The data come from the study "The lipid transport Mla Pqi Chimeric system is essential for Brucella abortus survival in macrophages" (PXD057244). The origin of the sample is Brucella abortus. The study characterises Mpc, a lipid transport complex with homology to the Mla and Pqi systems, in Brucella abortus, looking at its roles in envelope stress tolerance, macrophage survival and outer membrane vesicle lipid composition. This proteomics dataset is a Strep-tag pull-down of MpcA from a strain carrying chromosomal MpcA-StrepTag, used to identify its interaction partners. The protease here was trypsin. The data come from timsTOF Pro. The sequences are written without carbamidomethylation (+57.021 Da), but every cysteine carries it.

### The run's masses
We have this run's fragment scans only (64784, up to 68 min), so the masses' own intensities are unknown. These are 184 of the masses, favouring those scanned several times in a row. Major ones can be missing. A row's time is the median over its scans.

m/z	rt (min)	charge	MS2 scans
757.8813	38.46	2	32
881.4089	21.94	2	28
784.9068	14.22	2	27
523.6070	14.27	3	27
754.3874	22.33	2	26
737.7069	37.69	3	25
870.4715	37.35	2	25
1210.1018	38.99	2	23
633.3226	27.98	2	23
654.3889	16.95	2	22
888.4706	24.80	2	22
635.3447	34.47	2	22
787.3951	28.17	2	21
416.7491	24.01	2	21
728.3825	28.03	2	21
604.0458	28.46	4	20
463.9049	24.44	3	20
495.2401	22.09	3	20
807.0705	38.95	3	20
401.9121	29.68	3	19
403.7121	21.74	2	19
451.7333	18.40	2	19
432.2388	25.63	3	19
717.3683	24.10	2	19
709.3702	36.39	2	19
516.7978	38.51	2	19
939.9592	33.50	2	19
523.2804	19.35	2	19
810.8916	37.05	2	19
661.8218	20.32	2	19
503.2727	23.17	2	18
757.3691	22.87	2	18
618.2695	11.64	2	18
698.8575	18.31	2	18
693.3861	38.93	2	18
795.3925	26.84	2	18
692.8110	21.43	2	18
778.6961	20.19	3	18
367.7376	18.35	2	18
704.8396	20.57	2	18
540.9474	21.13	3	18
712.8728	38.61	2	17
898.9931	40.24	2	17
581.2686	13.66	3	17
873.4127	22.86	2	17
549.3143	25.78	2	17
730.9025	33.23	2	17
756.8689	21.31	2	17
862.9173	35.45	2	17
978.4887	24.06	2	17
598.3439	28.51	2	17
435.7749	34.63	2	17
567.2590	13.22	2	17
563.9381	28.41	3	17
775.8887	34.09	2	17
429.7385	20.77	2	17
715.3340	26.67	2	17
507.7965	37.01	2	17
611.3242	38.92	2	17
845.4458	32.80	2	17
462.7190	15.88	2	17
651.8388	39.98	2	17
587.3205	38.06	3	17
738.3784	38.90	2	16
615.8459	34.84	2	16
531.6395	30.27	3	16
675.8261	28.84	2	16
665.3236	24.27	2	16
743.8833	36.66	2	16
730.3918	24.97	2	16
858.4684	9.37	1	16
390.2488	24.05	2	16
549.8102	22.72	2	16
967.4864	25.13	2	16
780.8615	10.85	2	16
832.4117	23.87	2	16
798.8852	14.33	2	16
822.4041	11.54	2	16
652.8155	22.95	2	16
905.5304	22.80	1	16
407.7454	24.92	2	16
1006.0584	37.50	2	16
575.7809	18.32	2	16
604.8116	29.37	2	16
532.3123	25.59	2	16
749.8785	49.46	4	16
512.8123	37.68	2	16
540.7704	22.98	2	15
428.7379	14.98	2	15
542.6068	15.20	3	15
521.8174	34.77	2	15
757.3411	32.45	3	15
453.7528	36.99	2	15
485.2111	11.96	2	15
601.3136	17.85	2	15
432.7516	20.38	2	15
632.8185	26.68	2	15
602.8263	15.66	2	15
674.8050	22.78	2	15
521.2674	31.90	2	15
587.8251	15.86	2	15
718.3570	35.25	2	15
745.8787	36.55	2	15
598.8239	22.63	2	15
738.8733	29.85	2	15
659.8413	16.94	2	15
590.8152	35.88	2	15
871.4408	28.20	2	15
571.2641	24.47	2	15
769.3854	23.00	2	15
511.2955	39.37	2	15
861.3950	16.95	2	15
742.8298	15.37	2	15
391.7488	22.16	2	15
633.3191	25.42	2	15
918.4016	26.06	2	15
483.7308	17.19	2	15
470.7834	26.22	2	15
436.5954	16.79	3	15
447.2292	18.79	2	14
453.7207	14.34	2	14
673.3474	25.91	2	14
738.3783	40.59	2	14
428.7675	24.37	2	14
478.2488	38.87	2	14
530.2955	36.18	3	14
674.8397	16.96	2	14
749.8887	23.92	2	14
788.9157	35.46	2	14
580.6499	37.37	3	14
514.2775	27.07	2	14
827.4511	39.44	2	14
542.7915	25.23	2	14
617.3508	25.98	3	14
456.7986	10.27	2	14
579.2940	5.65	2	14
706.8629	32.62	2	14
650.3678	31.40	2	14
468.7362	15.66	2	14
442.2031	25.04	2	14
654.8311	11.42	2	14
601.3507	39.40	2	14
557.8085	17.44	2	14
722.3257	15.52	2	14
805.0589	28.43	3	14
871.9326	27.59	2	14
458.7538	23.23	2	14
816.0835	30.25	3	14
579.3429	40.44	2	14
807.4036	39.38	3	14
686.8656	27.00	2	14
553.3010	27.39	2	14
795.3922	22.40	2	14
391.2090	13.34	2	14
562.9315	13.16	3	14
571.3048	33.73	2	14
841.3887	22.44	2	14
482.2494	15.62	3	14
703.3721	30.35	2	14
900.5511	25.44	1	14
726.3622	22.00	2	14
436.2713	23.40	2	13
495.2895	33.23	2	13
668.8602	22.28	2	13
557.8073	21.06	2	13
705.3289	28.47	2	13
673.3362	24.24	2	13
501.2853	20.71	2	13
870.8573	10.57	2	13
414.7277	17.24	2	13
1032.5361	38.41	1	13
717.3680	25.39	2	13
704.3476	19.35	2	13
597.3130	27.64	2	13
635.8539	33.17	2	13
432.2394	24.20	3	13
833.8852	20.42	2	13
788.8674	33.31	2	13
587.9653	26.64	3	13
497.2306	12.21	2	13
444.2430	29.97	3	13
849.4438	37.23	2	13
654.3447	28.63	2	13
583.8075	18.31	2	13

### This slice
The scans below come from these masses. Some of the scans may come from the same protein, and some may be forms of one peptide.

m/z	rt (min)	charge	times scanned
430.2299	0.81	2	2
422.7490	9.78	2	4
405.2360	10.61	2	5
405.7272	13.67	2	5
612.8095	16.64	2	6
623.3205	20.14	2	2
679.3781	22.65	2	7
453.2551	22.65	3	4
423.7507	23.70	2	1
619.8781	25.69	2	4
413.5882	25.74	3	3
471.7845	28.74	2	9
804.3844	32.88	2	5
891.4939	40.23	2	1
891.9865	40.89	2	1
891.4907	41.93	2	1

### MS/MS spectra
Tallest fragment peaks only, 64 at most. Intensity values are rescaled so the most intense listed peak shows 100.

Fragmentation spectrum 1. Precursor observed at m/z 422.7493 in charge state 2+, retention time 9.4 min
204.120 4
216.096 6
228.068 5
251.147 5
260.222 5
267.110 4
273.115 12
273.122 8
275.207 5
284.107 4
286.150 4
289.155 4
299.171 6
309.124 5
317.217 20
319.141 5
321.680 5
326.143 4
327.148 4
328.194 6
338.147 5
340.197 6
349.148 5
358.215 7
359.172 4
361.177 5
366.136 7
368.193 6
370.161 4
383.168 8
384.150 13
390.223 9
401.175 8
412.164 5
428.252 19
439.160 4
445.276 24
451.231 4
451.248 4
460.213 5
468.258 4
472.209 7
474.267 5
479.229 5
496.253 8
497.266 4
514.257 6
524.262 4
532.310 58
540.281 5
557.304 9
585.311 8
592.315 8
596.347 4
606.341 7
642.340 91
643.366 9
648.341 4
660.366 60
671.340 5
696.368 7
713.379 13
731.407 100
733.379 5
Fragment assignments: 317.22 y3+ +GIK, 445.28 y4+ +Q, 532.31 y5+ +S, 660.37 y6+ +Q, 731.41 y7+ +A, 428.25 y4-NH3+, 321.68 y6-H2O++, 216.10 int QS, 299.17 int QGI, 401.18 int QSQG
Potential peptides:
#1 LAQSQGIK (0.99)
Source protein: Hypothetical sugar ABC transporter periplasmic sugar-binding protein (BruAb2_0915, Q576Y3)

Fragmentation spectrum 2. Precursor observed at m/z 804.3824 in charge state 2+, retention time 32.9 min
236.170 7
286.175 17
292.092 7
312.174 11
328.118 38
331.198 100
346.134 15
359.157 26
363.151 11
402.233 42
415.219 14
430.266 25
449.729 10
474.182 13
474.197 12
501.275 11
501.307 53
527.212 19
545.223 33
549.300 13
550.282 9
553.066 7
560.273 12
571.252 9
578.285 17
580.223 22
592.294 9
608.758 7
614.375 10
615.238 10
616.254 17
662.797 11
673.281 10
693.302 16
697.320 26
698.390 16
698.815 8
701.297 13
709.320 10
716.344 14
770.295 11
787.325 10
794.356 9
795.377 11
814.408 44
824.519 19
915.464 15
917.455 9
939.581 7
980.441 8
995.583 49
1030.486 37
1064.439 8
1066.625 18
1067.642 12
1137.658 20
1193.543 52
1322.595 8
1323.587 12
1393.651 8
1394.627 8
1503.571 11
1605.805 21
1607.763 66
Fragment assignments: 331.20 y3+ +PSK, 402.23 y4+ +A, 814.41 y7+ +PEW, 915.46 y8+ +T, 1030.49 y9+ +D, 1193.54 y10+ +Y, 1322.60 y11+ +E, 1393.65 y12+ +A, 697.32 y12++, 286.18 b3+ +TLA, 415.22 b4+ +E, 578.29 b5+ +Y, 693.30 b6+ +D, 794.36 b7+ +T, 560.27 b5-H2O+, 795.38 parent-H2O++, 1607.76 parent+
Potential peptides:
#1 TLAEYDTPEWAPSK (0.99)
Source protein: Hypothetical sugar ABC transporter periplasmic sugar-binding protein (BruAb2_0915, Q576Y3)

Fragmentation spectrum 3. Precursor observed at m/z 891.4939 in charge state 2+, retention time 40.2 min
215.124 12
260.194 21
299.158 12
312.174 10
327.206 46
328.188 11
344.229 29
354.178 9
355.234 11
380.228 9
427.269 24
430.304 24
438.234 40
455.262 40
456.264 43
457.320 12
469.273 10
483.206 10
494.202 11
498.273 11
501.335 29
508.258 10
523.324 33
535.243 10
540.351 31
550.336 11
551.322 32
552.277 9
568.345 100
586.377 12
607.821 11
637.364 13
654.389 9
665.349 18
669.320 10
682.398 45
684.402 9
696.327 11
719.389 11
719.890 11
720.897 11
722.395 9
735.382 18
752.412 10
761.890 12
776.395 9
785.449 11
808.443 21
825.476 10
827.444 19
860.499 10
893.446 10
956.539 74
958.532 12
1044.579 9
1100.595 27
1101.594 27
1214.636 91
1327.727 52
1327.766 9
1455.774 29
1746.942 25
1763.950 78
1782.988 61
Fragment assignments: 260.19 y2+ +IK, 430.30 y4+ +GL, 501.34 y5+ +A, 956.54 y10+, 1100.60 y12+ +GS, 1214.64 y13+ +N, 607.82 y13++, 1327.73 y14+ +I, 1455.77 y15+ +Q, 327.21 b4+, 455.26 b5+ +Q, 568.35 b6+ +I, 682.40 b7+ +N, 719.39 y15-H2O++, 719.89 y15-NH3++, 825.48 y17-H2O++, 438.23 b5-NH3+, 550.34 b6-H2O+, 551.32 b6-NH3+, 665.35 b7-NH3+, 722.40 b8-NH3+, 808.44 b9-H2O+, 427.27 a5+, 540.35 a6+, 654.39 a7+, 355.23 int LQI, 469.27 int LQIN, 1101.59 y12+ iso1
Potential peptides:
#1 GGVLQINGSPTDAAAGLIK (0.90)
Source protein: Hypothetical sugar ABC transporter periplasmic sugar-binding protein (BruAb2_0915, Q576Y3)

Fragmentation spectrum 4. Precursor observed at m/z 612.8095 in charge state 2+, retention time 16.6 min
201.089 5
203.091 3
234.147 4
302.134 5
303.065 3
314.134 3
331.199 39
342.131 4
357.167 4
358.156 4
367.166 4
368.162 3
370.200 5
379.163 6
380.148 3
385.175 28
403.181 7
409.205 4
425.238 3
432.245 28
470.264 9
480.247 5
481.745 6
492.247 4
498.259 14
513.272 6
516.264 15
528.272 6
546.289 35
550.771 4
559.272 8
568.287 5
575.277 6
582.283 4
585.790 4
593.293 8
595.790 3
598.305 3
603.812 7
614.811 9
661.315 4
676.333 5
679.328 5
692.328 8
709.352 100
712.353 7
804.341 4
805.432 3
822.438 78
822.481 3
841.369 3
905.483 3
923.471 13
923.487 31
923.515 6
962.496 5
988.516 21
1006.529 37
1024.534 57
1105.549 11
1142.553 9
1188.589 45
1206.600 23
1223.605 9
Fragment assignments: 234.15 y2+ +SK, 331.20 y3+ +P, 432.25 y4+ +T, 546.29 y5+ +N, 709.35 y6+ +Y, 822.44 y7+ +L, 923.49 y8+ +T, 1024.53 y9+ +T, 201.09 b2+ +AE, 302.13 b3+ +T, 403.18 b4+ +T, 516.26 b5+ +L, 679.33 b6+ +Y, 528.27 y5-H2O+, 692.33 y6-NH3+, 905.48 y8-H2O+, 1006.53 y9-H2O+, 568.29 y10-H2O++, 385.18 b4-H2O+, 498.26 b5-H2O+, 661.32 b6-H2O+, 603.81 parent-H2O++, 379.16 int YNT, 492.25 int TLYN
Potential peptides:
#1 AETTLYNTPSK (0.99)
Source protein: Hypothetical sugar ABC transporter periplasmic sugar-binding protein (BruAb2_0915, Q576Y3)

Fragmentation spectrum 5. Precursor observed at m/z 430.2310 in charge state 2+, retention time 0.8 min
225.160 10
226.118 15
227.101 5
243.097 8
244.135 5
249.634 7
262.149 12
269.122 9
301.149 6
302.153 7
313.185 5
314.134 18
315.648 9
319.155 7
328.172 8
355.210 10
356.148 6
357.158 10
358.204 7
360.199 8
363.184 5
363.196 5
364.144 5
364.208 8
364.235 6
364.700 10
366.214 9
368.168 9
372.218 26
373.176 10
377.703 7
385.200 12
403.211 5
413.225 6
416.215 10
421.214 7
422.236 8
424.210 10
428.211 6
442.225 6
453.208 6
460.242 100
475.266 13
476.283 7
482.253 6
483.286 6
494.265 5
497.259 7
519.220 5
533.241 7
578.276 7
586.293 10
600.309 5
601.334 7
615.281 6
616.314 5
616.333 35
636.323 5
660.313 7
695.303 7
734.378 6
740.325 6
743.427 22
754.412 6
Fragment assignments: 363.18 y3+ +TDK, 460.24 y4+ +P, 616.33 y6+ +GV, 301.15 b3+ +DKG, 442.23 y4-H2O+, 364.21 y7-NH3++, 226.12 b2-H2O+, 227.10 b2-NH3+, 314.13 int PTD
Potential peptides:
#1 DKGVPTDK (0.95)
Source protein: Hypothetical sugar ABC transporter periplasmic sugar-binding protein (BruAb2_0915, Q576Y3)

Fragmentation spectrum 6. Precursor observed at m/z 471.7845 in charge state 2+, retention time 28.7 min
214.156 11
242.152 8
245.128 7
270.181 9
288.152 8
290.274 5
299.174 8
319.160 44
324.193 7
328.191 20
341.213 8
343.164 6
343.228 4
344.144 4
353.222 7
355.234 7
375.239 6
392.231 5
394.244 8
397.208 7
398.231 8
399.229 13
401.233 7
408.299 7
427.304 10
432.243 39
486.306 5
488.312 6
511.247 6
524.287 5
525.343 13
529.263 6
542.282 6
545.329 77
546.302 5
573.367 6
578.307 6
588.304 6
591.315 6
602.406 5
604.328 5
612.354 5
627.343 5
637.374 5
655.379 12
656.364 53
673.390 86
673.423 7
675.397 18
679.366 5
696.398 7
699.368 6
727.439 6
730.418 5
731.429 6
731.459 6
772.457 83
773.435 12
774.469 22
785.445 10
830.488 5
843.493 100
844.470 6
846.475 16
Fragment assignments: 319.16 y3+ +GDK, 432.24 y4+ +L, 545.33 y5+ +L, 673.39 y6+ +Q, 772.46 y7+ +V, 843.49 y8+ +A, 270.18 b3+ +VAV, 655.38 y6-H2O+, 656.36 y6-NH3+, 328.19 y6-H2O++, 355.23 int QLL
Potential peptides:
#1 VAVQLLGDK (0.99)
Source protein: Hypothetical sugar ABC transporter periplasmic sugar-binding protein (BruAb2_0915, Q576Y3)

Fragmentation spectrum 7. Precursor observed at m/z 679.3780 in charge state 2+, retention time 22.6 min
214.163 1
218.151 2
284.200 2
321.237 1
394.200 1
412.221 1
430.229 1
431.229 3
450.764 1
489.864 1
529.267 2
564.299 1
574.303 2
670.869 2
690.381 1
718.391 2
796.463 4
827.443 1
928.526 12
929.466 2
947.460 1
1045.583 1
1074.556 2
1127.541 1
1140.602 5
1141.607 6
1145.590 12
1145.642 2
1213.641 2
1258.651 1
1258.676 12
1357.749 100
Fragment assignments: 218.15 y2+ +AK, 430.23 y4+ +PD, 796.46 y7+ +RPI, 1074.56 y9+ +YD, 1145.59 y10+ +A, 1258.68 y11+ +I, 284.20 b3+ +VIA, 718.39 b6+ +YDR, 928.53 b8+ +PI, 1140.60 b10+ +PD, 412.22 y4-H2O+, 529.27 y9-NH3++, 564.30 y10-H2O++, 670.87 parent-NH3++, 1357.75 parent+, 1141.61 b10+ iso1
Potential peptides:
#1 VIAYDRPIPDAK (0.99)
Source protein: Hypothetical sugar ABC transporter periplasmic sugar-binding protein (BruAb2_0915, Q576Y3)

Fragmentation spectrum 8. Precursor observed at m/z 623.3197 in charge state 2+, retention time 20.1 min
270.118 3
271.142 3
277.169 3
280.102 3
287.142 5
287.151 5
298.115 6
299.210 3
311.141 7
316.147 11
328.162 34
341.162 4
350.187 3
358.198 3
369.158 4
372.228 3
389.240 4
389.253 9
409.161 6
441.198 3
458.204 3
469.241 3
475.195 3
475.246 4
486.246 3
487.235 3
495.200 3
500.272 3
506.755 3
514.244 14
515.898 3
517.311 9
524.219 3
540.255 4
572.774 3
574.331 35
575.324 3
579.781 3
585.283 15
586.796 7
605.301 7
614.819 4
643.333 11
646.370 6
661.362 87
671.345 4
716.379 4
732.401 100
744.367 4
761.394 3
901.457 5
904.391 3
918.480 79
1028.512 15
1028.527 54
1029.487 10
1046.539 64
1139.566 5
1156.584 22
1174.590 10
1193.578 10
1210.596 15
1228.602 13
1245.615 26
Fragment assignments: 389.25 y3+ +ITR, 517.31 y4+ +Q, 574.33 y5+ +G, 661.36 y6+ +S, 732.40 y7+ +A, 918.48 y8+ +W, 1046.54 y9+ +Q, 1174.59 y10+ +Q, 328.16 b3+ +AQQ, 514.24 b4+ +W, 585.28 b5+ +A, 372.23 y3-NH3+, 901.46 y8-NH3+, 1028.53 y9-H2O+, 1156.58 y10-H2O+, 486.25 a4+
Potential peptides:
#1 AQQWASGQITR (0.99)
Source protein: Hypothetical sugar ABC transporter periplasmic sugar-binding protein (BruAb2_0915, Q576Y3)

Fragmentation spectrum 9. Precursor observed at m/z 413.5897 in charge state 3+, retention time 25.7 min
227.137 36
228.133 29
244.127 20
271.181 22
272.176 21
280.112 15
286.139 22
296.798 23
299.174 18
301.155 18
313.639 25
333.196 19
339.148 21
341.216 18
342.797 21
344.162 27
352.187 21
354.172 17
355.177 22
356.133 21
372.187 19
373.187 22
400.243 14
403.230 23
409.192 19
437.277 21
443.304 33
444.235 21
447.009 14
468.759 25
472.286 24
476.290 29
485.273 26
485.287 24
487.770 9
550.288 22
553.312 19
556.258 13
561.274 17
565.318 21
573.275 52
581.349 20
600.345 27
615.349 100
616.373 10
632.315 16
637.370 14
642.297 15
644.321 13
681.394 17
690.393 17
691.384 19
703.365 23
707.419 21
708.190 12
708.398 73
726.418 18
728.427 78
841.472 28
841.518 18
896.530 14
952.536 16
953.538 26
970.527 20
Against scan 6, this peptide measures about 296.19 Da heavier. Moved by the same mass: scan 6's y3+ to 615.35 (y6+ here), y4+ to 728.43 (y7+ here), y5+ to 841.52 (y8+ here).
Fragment assignments: 443.30 y4+, 615.35 y6+ +GD, 728.43 y7+ +L, 841.52 y8+ +L, 485.29 y9++ +Q, 227.14 y2-NH3+, 299.17 y6-H2O++, 952.54 y9-NH3+, 476.29 y9-H2O++, 286.14 int LGD, 301.16 int GDK, 372.19 int GDKA
Potential peptides:
#1 VAVQLLGDKAPK (0.90)
Source protein: Hypothetical sugar ABC transporter periplasmic sugar-binding protein (BruAb2_0915, Q576Y3)

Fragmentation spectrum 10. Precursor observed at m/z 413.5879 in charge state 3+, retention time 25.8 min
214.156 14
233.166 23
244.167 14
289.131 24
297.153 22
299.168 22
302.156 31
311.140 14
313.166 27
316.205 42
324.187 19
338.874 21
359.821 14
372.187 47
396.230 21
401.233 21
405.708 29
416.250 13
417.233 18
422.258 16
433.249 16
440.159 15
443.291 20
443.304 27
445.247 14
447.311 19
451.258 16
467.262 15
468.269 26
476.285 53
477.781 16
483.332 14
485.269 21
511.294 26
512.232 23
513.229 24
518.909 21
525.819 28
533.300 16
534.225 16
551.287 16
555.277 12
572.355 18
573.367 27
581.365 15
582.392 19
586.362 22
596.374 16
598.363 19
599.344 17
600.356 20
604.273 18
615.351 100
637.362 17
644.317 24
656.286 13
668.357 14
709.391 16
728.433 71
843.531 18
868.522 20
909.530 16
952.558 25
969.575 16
Same precursor as scan 9 and at about the same time. Recurring here: scan 9's y4+, y6+ and y7+.
Fragment assignments: 244.17 y2+ +PK, 443.30 y4+ +KA, 615.35 y6+ +GD, 728.43 y7+ +L, 969.58 y9+ +QL, 299.17 y6-H2O++, 952.56 y9-NH3+, 476.29 y9-H2O++, 525.82 y10-H2O++, 372.19 int GDKA
Potential peptides:
#1 VAVQLLGDKAPK (0.90)
Source protein: Hypothetical sugar ABC transporter periplasmic sugar-binding protein (BruAb2_0915, Q576Y3)

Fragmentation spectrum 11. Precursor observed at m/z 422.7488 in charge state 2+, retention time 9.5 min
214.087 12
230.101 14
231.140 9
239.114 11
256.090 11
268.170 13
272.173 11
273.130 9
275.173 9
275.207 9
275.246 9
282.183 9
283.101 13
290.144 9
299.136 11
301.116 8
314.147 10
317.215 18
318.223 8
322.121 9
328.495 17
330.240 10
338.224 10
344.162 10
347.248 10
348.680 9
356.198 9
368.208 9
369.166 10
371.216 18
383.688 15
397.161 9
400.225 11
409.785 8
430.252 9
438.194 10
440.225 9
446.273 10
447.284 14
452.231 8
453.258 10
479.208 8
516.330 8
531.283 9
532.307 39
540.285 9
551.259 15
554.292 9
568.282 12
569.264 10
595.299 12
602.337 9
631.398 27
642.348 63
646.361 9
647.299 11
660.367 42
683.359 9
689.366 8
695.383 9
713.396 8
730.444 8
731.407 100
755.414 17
The same precursor as scan 1 and at about the same time. The peaks in common include scan 1's y3+, y5+, y6+ and y7+.
Fragment assignments: 317.22 y3+ +GIK, 532.31 y5+ +SQ, 660.37 y6+ +Q, 731.41 y7+ +A, 400.23 b4+, 642.35 y6-H2O+, 713.40 y7-H2O+, 568.28 b6-NH3+
Potential peptides:
#1 LAQSQGIK (0.98)
Source protein: Hypothetical sugar ABC transporter periplasmic sugar-binding protein (BruAb2_0915, Q576Y3)

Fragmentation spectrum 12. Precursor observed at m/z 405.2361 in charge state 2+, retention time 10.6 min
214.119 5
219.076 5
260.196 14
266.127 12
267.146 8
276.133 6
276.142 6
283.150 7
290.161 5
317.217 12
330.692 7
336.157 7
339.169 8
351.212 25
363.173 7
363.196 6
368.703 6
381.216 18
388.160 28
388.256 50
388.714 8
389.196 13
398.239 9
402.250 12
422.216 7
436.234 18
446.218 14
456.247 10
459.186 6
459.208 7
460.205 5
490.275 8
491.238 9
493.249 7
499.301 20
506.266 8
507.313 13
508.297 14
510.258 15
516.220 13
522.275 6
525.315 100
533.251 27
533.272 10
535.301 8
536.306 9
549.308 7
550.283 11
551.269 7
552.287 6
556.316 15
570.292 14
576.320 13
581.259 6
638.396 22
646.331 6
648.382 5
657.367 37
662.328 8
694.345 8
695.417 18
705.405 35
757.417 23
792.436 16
Fragment assignments: 260.20 y2+ +LK, 317.22 y3+ +G, 388.26 y4+ +A, 525.32 y5+ +H, 638.40 y6+ +I, 695.42 y7+ +G, 422.22 b4+, 493.25 b5+ +A, 267.15 b3-H2O+, 533.25 b6-NH3+, 646.33 b7-NH3+
Potential peptides:
#1 NGIHAGLK (0.99)
Source protein: Hypothetical sugar ABC transporter periplasmic sugar-binding protein (BruAb2_0915, Q576Y3)

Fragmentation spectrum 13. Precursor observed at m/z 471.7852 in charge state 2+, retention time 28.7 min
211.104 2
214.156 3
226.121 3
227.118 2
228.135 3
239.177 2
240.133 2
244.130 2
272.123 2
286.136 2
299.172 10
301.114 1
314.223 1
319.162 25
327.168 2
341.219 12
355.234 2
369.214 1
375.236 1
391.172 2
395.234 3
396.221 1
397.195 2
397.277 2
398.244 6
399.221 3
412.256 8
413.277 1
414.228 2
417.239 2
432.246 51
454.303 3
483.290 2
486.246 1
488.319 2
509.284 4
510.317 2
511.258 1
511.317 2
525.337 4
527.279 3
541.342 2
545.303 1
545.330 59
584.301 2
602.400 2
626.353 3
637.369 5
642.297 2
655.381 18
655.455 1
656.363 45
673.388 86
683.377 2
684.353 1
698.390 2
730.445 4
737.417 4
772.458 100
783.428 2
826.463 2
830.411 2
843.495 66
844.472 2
The same precursor as scan 6 and at about the same time. Recurring here: that scan's y3+, y4+, y5+, y6+, y7+ and y8+.
Fragment assignments: 319.16 y3+ +GDK, 432.25 y4+ +L, 545.33 y5+ +L, 673.39 y6+ +Q, 772.46 y7+ +V, 843.50 y8+ +A, 398.24 b4+, 244.13 y2-H2O+, 655.38 y6-H2O+, 656.36 y6-NH3+, 826.46 y8-NH3+, 228.14 int VQ, 299.17 int AVQ, 341.22 int VQL, 355.23 int QLL, 412.26 int AVQL, 454.30 int VQLL
Potential peptides:
#1 VAVQLLGDK (0.99)
Source protein: Hypothetical sugar ABC transporter periplasmic sugar-binding protein (BruAb2_0915, Q576Y3)

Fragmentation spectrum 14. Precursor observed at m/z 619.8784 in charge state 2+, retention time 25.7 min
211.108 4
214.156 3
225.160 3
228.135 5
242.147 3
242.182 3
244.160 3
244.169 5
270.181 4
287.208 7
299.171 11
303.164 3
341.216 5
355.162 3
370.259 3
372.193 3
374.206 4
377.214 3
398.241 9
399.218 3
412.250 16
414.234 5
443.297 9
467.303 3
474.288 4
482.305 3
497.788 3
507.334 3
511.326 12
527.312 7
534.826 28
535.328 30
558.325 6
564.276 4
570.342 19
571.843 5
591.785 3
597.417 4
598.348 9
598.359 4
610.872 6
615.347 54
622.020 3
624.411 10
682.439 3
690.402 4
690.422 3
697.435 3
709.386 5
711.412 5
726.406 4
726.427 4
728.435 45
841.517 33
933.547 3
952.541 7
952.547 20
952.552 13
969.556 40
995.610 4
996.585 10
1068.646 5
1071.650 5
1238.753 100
The same neutral mass as scan 10, at another charge and at about the same time. Recurring here: that scan's y2+, y4+, y6+ and y7+.
Fragment assignments: 244.17 y2+ +PK, 443.30 y4+ +KA, 558.33 y5+ +D, 615.35 y6+ +G, 728.44 y7+ +L, 841.52 y8+ +L, 1068.65 y10+ +VQ, 534.83 y10++, 570.34 y11++ +A, 270.18 b3+ +VAV, 398.24 b4+ +Q, 511.33 b5+ +L, 624.41 b6+ +L, 299.17 y6-H2O++, 711.41 y7-NH3+, 412.25 y8-H2O++, 952.55 y9-NH3+, 242.18 a3+, 610.87 parent-H2O++, 1238.75 parent+, 228.14 int VQ, 414.23 int LGDK, 535.33 y10++ iso1
Potential peptides:
#1 VAVQLLGDKAPK (0.99)
Source protein: Hypothetical sugar ABC transporter periplasmic sugar-binding protein (BruAb2_0915, Q576Y3)

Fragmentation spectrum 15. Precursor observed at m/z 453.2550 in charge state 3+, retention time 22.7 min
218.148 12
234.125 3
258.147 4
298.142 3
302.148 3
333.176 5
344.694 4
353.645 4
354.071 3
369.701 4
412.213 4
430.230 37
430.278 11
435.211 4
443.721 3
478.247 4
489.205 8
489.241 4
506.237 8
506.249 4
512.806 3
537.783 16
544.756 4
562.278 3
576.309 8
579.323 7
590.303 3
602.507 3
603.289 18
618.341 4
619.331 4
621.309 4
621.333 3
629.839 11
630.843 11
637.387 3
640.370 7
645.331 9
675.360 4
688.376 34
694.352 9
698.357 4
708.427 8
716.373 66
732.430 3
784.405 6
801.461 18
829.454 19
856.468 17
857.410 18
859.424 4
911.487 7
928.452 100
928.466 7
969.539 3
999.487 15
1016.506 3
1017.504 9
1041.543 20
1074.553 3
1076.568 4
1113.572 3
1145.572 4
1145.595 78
The same neutral mass as scan 7, at another charge and at about the same time. The peaks in common include scan 7's y2+, y4+, y9+ and y10+.
Fragment assignments: 218.15 y2+ +AK, 333.18 y3+ +D, 430.23 y4+ +P, 640.37 y6+ +PI, 911.49 y8+ +DR, 1074.55 y9+ +Y, 537.78 y9++, 1145.60 y10+ +A, 629.84 y11++ +I, 562.28 b5+, 412.21 y4-H2O+, 621.33 y11-NH3++, 506.24 int AYDR
Potential peptides:
#1 VIAYDRPIPDAK (0.99)
Source protein: Hypothetical sugar ABC transporter periplasmic sugar-binding protein (BruAb2_0915, Q576Y3)

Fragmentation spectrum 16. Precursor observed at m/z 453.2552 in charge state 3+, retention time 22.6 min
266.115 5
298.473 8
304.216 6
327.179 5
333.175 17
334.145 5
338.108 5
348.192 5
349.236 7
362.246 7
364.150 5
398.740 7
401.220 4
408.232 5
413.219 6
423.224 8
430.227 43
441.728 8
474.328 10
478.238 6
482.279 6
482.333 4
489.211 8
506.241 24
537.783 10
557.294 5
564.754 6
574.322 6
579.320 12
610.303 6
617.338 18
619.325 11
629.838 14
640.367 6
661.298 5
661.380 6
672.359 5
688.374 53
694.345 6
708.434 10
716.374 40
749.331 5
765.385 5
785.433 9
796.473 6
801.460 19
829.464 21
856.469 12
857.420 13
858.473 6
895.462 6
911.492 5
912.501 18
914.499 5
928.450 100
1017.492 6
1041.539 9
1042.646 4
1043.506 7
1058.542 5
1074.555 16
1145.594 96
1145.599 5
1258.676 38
Same precursor as scan 15 and at about the same time. Shared peaks include that scan's y3+, y4+, y6+, y8+, y9+, y9++, y10+ and y11++.
Fragment assignments: 333.18 y3+ +DAK, 430.23 y4+ +P, 640.37 y6+ +PI, 796.47 y7+ +R, 398.74 y7++, 911.49 y8+ +D, 1074.56 y9+ +Y, 537.78 y9++, 1145.59 y10+ +A, 1258.68 y11+ +I, 629.84 y11++, 408.23 b7++, 348.19 int IAY, 423.22 int PIPD
Potential peptides:
#1 VIAYDRPIPDAK (0.99)
Source protein: Hypothetical sugar ABC transporter periplasmic sugar-binding protein (BruAb2_0915, Q576Y3)

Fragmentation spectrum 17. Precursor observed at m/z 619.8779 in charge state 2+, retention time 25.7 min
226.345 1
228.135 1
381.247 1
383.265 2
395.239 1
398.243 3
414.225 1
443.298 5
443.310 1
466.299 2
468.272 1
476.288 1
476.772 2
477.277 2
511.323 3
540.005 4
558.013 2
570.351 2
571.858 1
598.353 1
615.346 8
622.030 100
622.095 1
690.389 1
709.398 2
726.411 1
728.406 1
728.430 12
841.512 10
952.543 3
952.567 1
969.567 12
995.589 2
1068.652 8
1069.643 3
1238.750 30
The same neutral mass as scan 10, in a different charge state and at about the same time. The peaks in common include that scan's y4+, y6+, y7+ and y9+.
Fragment assignments: 443.30 y4+, 615.35 y6+ +GD, 728.43 y7+ +L, 841.51 y8+ +L, 969.57 y9+ +Q, 1068.65 y10+ +V, 398.24 b4+, 511.32 b5+ +L, 995.59 b10+, 952.54 y9-NH3+, 476.29 y9-H2O++, 476.77 y9-NH3++, 1238.75 parent+
Potential peptides:
#1 VAVQLLGDKAPK (0.99)
Source protein: Hypothetical sugar ABC transporter periplasmic sugar-binding protein (BruAb2_0915, Q576Y3)

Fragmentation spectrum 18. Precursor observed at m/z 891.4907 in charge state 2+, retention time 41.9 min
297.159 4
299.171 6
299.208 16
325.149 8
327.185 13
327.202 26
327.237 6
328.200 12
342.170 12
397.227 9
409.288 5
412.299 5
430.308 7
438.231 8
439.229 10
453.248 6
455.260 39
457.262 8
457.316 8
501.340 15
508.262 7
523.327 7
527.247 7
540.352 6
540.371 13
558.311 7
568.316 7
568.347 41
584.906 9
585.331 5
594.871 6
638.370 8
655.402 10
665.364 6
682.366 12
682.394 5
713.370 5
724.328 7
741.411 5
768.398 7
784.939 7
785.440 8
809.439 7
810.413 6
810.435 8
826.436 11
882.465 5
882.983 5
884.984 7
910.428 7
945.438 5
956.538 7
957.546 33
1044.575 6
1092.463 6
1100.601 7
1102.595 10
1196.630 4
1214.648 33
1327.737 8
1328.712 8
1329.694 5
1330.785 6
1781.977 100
Same precursor as scan 3, but 2 min later. The peaks in common include that scan's b6+, b7+, y4+, y5+, y10+, y12+, y13+ and y14+.
Fragment assignments: 430.31 y4+, 501.34 y5+ +A, 956.54 y10+, 1100.60 y12+ +GS, 1214.65 y13+ +N, 1327.74 y14+ +I, 784.94 y16++ +LQ, 327.20 b4+, 455.26 b5+ +Q, 568.35 b6+ +I, 682.39 b7+ +N, 826.44 b9+ +GS, 741.41 y8-NH3+, 1196.63 y13-H2O+, 438.23 b5-NH3+, 665.36 b7-NH3+, 299.21 a4+, 540.35 a6+, 882.98 parent-NH3++, 1781.98 parent+, 527.25 int PTDAAA, 785.44 y16++ iso1
Potential peptides:
#1 GGVLQINGSPTDAAAGLIK (0.90)
Source protein: Hypothetical sugar ABC transporter periplasmic sugar-binding protein (BruAb2_0915, Q576Y3)

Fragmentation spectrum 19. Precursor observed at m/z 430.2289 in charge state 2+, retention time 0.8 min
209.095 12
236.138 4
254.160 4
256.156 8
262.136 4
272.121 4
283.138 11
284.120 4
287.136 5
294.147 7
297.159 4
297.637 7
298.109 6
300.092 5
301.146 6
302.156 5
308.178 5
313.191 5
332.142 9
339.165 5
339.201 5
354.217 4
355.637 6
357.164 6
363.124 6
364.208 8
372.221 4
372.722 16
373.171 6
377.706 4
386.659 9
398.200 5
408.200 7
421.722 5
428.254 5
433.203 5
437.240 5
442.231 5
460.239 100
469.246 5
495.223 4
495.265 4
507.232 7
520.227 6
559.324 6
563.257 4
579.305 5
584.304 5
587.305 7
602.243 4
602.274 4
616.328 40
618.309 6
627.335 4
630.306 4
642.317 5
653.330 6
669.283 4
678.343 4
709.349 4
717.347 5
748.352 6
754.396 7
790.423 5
Same precursor as scan 5 and at about the same time. Recurring here: that scan's b3+, y4+ and y6+.
Fragment assignments: 262.14 y2+ +DK, 460.24 y4+ +PT, 616.33 y6+ +GV, 372.72 y7++ +K, 301.15 b3+ +DKG, 442.23 y4-H2O+, 364.21 y7-NH3++, 283.14 b3-H2O+, 284.12 b3-NH3+, 421.72 parent-NH3++
Potential peptides:
#1 DKGVPTDK (0.98)
Source protein: Hypothetical sugar ABC transporter periplasmic sugar-binding protein (BruAb2_0915, Q576Y3)

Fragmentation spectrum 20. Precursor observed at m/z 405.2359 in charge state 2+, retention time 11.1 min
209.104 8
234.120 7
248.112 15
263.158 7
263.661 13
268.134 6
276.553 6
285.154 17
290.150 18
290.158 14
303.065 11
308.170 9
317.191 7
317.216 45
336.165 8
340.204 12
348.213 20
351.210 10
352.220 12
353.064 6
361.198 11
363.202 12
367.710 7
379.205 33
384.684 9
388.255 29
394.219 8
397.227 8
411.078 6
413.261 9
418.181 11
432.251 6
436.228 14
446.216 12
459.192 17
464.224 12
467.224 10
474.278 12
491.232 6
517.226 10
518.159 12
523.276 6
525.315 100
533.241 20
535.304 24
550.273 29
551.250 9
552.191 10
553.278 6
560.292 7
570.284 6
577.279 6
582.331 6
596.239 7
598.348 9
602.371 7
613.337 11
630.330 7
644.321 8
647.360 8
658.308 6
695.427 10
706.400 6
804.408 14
The same precursor as scan 12 and at about the same time. Shared peaks include scan 12's y3+, y4+, y5+ and y7+.
Fragment assignments: 317.22 y3+ +GLK, 388.26 y4+ +A, 525.32 y5+ +H, 263.16 y5++, 695.43 y7+ +GI, 348.21 y7++, 285.15 b3+ +NGI, 550.27 b6+ +HAG, 268.13 b3-NH3+, 533.24 b6-NH3+, 308.17 int GIH, 379.21 int GIHA
Potential peptides:
#1 NGIHAGLK (0.98)
Source protein: Hypothetical sugar ABC transporter periplasmic sugar-binding protein (BruAb2_0915, Q576Y3)

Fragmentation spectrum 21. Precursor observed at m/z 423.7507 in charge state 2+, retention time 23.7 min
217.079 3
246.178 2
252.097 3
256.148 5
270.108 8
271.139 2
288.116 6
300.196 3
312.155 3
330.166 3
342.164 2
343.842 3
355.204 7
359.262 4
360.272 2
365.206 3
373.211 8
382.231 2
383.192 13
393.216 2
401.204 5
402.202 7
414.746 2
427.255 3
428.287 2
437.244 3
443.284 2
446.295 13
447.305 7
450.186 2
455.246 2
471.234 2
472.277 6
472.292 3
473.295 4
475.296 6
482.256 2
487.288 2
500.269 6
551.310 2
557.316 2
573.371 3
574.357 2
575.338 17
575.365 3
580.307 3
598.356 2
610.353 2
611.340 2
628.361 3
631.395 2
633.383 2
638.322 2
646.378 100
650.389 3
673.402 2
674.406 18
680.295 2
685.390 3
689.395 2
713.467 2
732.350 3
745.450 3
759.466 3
Fragment assignments: 246.18 y2+ +VK, 359.26 y3+ +L, 446.30 y4+ +S, 575.34 y5+ +E, 646.38 y6+ +A, 759.47 y7+ +I, 401.20 b4+, 428.29 y4-H2O+, 628.36 y6-H2O+, 383.19 b4-H2O+, 414.75 parent-H2O++, 270.11 int AES-H2O, 288.12 int AES, 312.16 int ESL-H2O, 330.17 int ESL
Potential peptides:
#1 SIAESLVK (0.99)
Source protein: Hypothetical sugar ABC transporter periplasmic sugar-binding protein (BruAb2_0915, Q576Y3)

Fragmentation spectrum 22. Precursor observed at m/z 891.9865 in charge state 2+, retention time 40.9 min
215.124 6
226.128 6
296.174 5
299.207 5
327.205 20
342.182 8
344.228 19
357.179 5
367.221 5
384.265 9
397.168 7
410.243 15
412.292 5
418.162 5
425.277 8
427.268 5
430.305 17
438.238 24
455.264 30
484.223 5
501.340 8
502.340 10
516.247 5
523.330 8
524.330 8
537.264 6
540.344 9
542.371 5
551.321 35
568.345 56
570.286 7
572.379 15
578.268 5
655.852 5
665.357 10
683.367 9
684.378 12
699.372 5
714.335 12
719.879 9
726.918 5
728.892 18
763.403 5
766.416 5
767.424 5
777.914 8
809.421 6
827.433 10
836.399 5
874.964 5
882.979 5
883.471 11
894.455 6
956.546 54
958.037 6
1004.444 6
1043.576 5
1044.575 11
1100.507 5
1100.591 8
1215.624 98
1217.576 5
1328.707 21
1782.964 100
Against scan 3, the neutral mass is about 0.99 Da heavier. The peaks in common include scan 3's b4+, b5+, b6+, y4+, y5+, y10+ and y12+. Shifted by that mass: scan 3's b7+ to 683.37, y13+ to 1215.62, y14+ to 1328.71.
Fragment assignments: 430.31 y4+, 501.34 y5+ +A, 572.38 y6+ +A, 956.55 y10+, 1043.58 y11+ +S, 1100.59 y12+ +G, 1215.62 y13+ +N[Deamidated], 1328.71 y14+ +I, 728.89 y15++ +Q, 327.21 b4+, 455.26 b5+ +Q, 568.35 b6+ +I, 683.37 b7+ +N[Deamidated], 827.43 b9+ +GS, 412.29 y4-H2O+, 655.85 y14-H2O++, 719.88 y15-H2O++, 438.24 b5-NH3+, 551.32 b6-NH3+, 665.36 b7-H2O+, 809.42 b9-H2O+, 299.21 a4+, 427.27 a5+, 882.98 parent-H2O++, 883.47 parent-NH3++, 1782.96 parent+, 357.18 int QIN[Deamidated]
Potential peptides:
#1 GGVLQIN[Deamidated]GSPTDAAAGLIK (0.99)
Source protein: Hypothetical sugar ABC transporter periplasmic sugar-binding protein (BruAb2_0915, Q576Y3)

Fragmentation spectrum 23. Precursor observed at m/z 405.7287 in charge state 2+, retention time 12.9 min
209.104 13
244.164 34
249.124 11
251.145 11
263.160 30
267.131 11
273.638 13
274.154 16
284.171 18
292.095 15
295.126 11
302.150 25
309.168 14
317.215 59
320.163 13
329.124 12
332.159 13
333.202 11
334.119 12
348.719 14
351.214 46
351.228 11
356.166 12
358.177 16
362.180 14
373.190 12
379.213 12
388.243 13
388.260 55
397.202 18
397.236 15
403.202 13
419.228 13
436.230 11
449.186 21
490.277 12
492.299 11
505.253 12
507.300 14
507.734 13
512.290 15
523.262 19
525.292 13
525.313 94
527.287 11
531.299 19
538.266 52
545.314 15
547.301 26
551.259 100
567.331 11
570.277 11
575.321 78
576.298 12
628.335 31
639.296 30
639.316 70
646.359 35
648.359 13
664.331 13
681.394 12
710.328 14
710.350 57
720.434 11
Against scan 12, the neutral mass is about 0.99 Da heavier. Shared peaks include that scan's y3+, y4+ and y5+.
Fragment assignments: 317.22 y3+ +GLK, 388.26 y4+ +A, 525.31 y5+ +H, 263.16 y5++, 551.26 b6+, 664.33 b7+ +L, 267.13 b6-H2O++, 523.26 a6+
Potential peptides:
#1 N[Deamidated]GIHAGLK (0.95)
Source protein: Hypothetical sugar ABC transporter periplasmic sugar-binding protein (BruAb2_0915, Q576Y3)

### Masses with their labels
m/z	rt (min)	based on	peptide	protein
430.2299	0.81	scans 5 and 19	DKGVPTDK	Hypothetical sugar ABC transporter periplasmic sugar-binding protein (Q576Y3)
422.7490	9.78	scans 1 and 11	LAQSQGIK	Hypothetical sugar ABC transporter periplasmic sugar-binding protein (Q576Y3)
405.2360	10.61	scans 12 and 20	NGIHAGLK	Hypothetical sugar ABC transporter periplasmic sugar-binding protein (Q576Y3)
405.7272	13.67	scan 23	N[Deamidated]GIHAGLK	Hypothetical sugar ABC transporter periplasmic sugar-binding protein (Q576Y3)
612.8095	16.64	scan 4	AETTLYNTPSK	Hypothetical sugar ABC transporter periplasmic sugar-binding protein (Q576Y3)
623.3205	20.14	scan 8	AQQWASGQITR	Hypothetical sugar ABC transporter periplasmic sugar-binding protein (Q576Y3)
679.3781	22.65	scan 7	VIAYDRPIPDAK	Hypothetical sugar ABC transporter periplasmic sugar-binding protein (Q576Y3)
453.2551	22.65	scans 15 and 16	VIAYDRPIPDAK	Hypothetical sugar ABC transporter periplasmic sugar-binding protein (Q576Y3)
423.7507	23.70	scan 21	SIAESLVK	Hypothetical sugar ABC transporter periplasmic sugar-binding protein (Q576Y3)
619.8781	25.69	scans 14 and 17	VAVQLLGDKAPK	Hypothetical sugar ABC transporter periplasmic sugar-binding protein (Q576Y3)
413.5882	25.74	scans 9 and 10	VAVQLLGDKAPK	Hypothetical sugar ABC transporter periplasmic sugar-binding protein (Q576Y3)
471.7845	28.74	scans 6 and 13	VAVQLLGDK	Hypothetical sugar ABC transporter periplasmic sugar-binding protein (Q576Y3)
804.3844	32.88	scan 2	TLAEYDTPEWAPSK	Hypothetical sugar ABC transporter periplasmic sugar-binding protein (Q576Y3)
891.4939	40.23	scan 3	GGVLQINGSPTDAAAGLIK	Hypothetical sugar ABC transporter periplasmic sugar-binding protein (Q576Y3)
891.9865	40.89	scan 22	GGVLQIN[Deamidated]GSPTDAAAGLIK	Hypothetical sugar ABC transporter periplasmic sugar-binding protein (Q576Y3)
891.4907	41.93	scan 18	GGVLQINGSPTDAAAGLIK	Hypothetical sugar ABC transporter periplasmic sugar-binding protein (Q576Y3)

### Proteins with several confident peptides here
- Scans 1, 2, 3, 4, 5, 6, 7, 8, 9, 10, 11, 12, 13, 14, 15, 16, 17, 18, 19, 20, 21, 22 and 23: 11 peptides of Hypothetical sugar ABC transporter periplasmic sugar-binding protein (BruAb2_0915, Q576Y3). These scans cover residues 106-125, 140-147, 151-185, 191-215 and 285-307 of its 350 residues.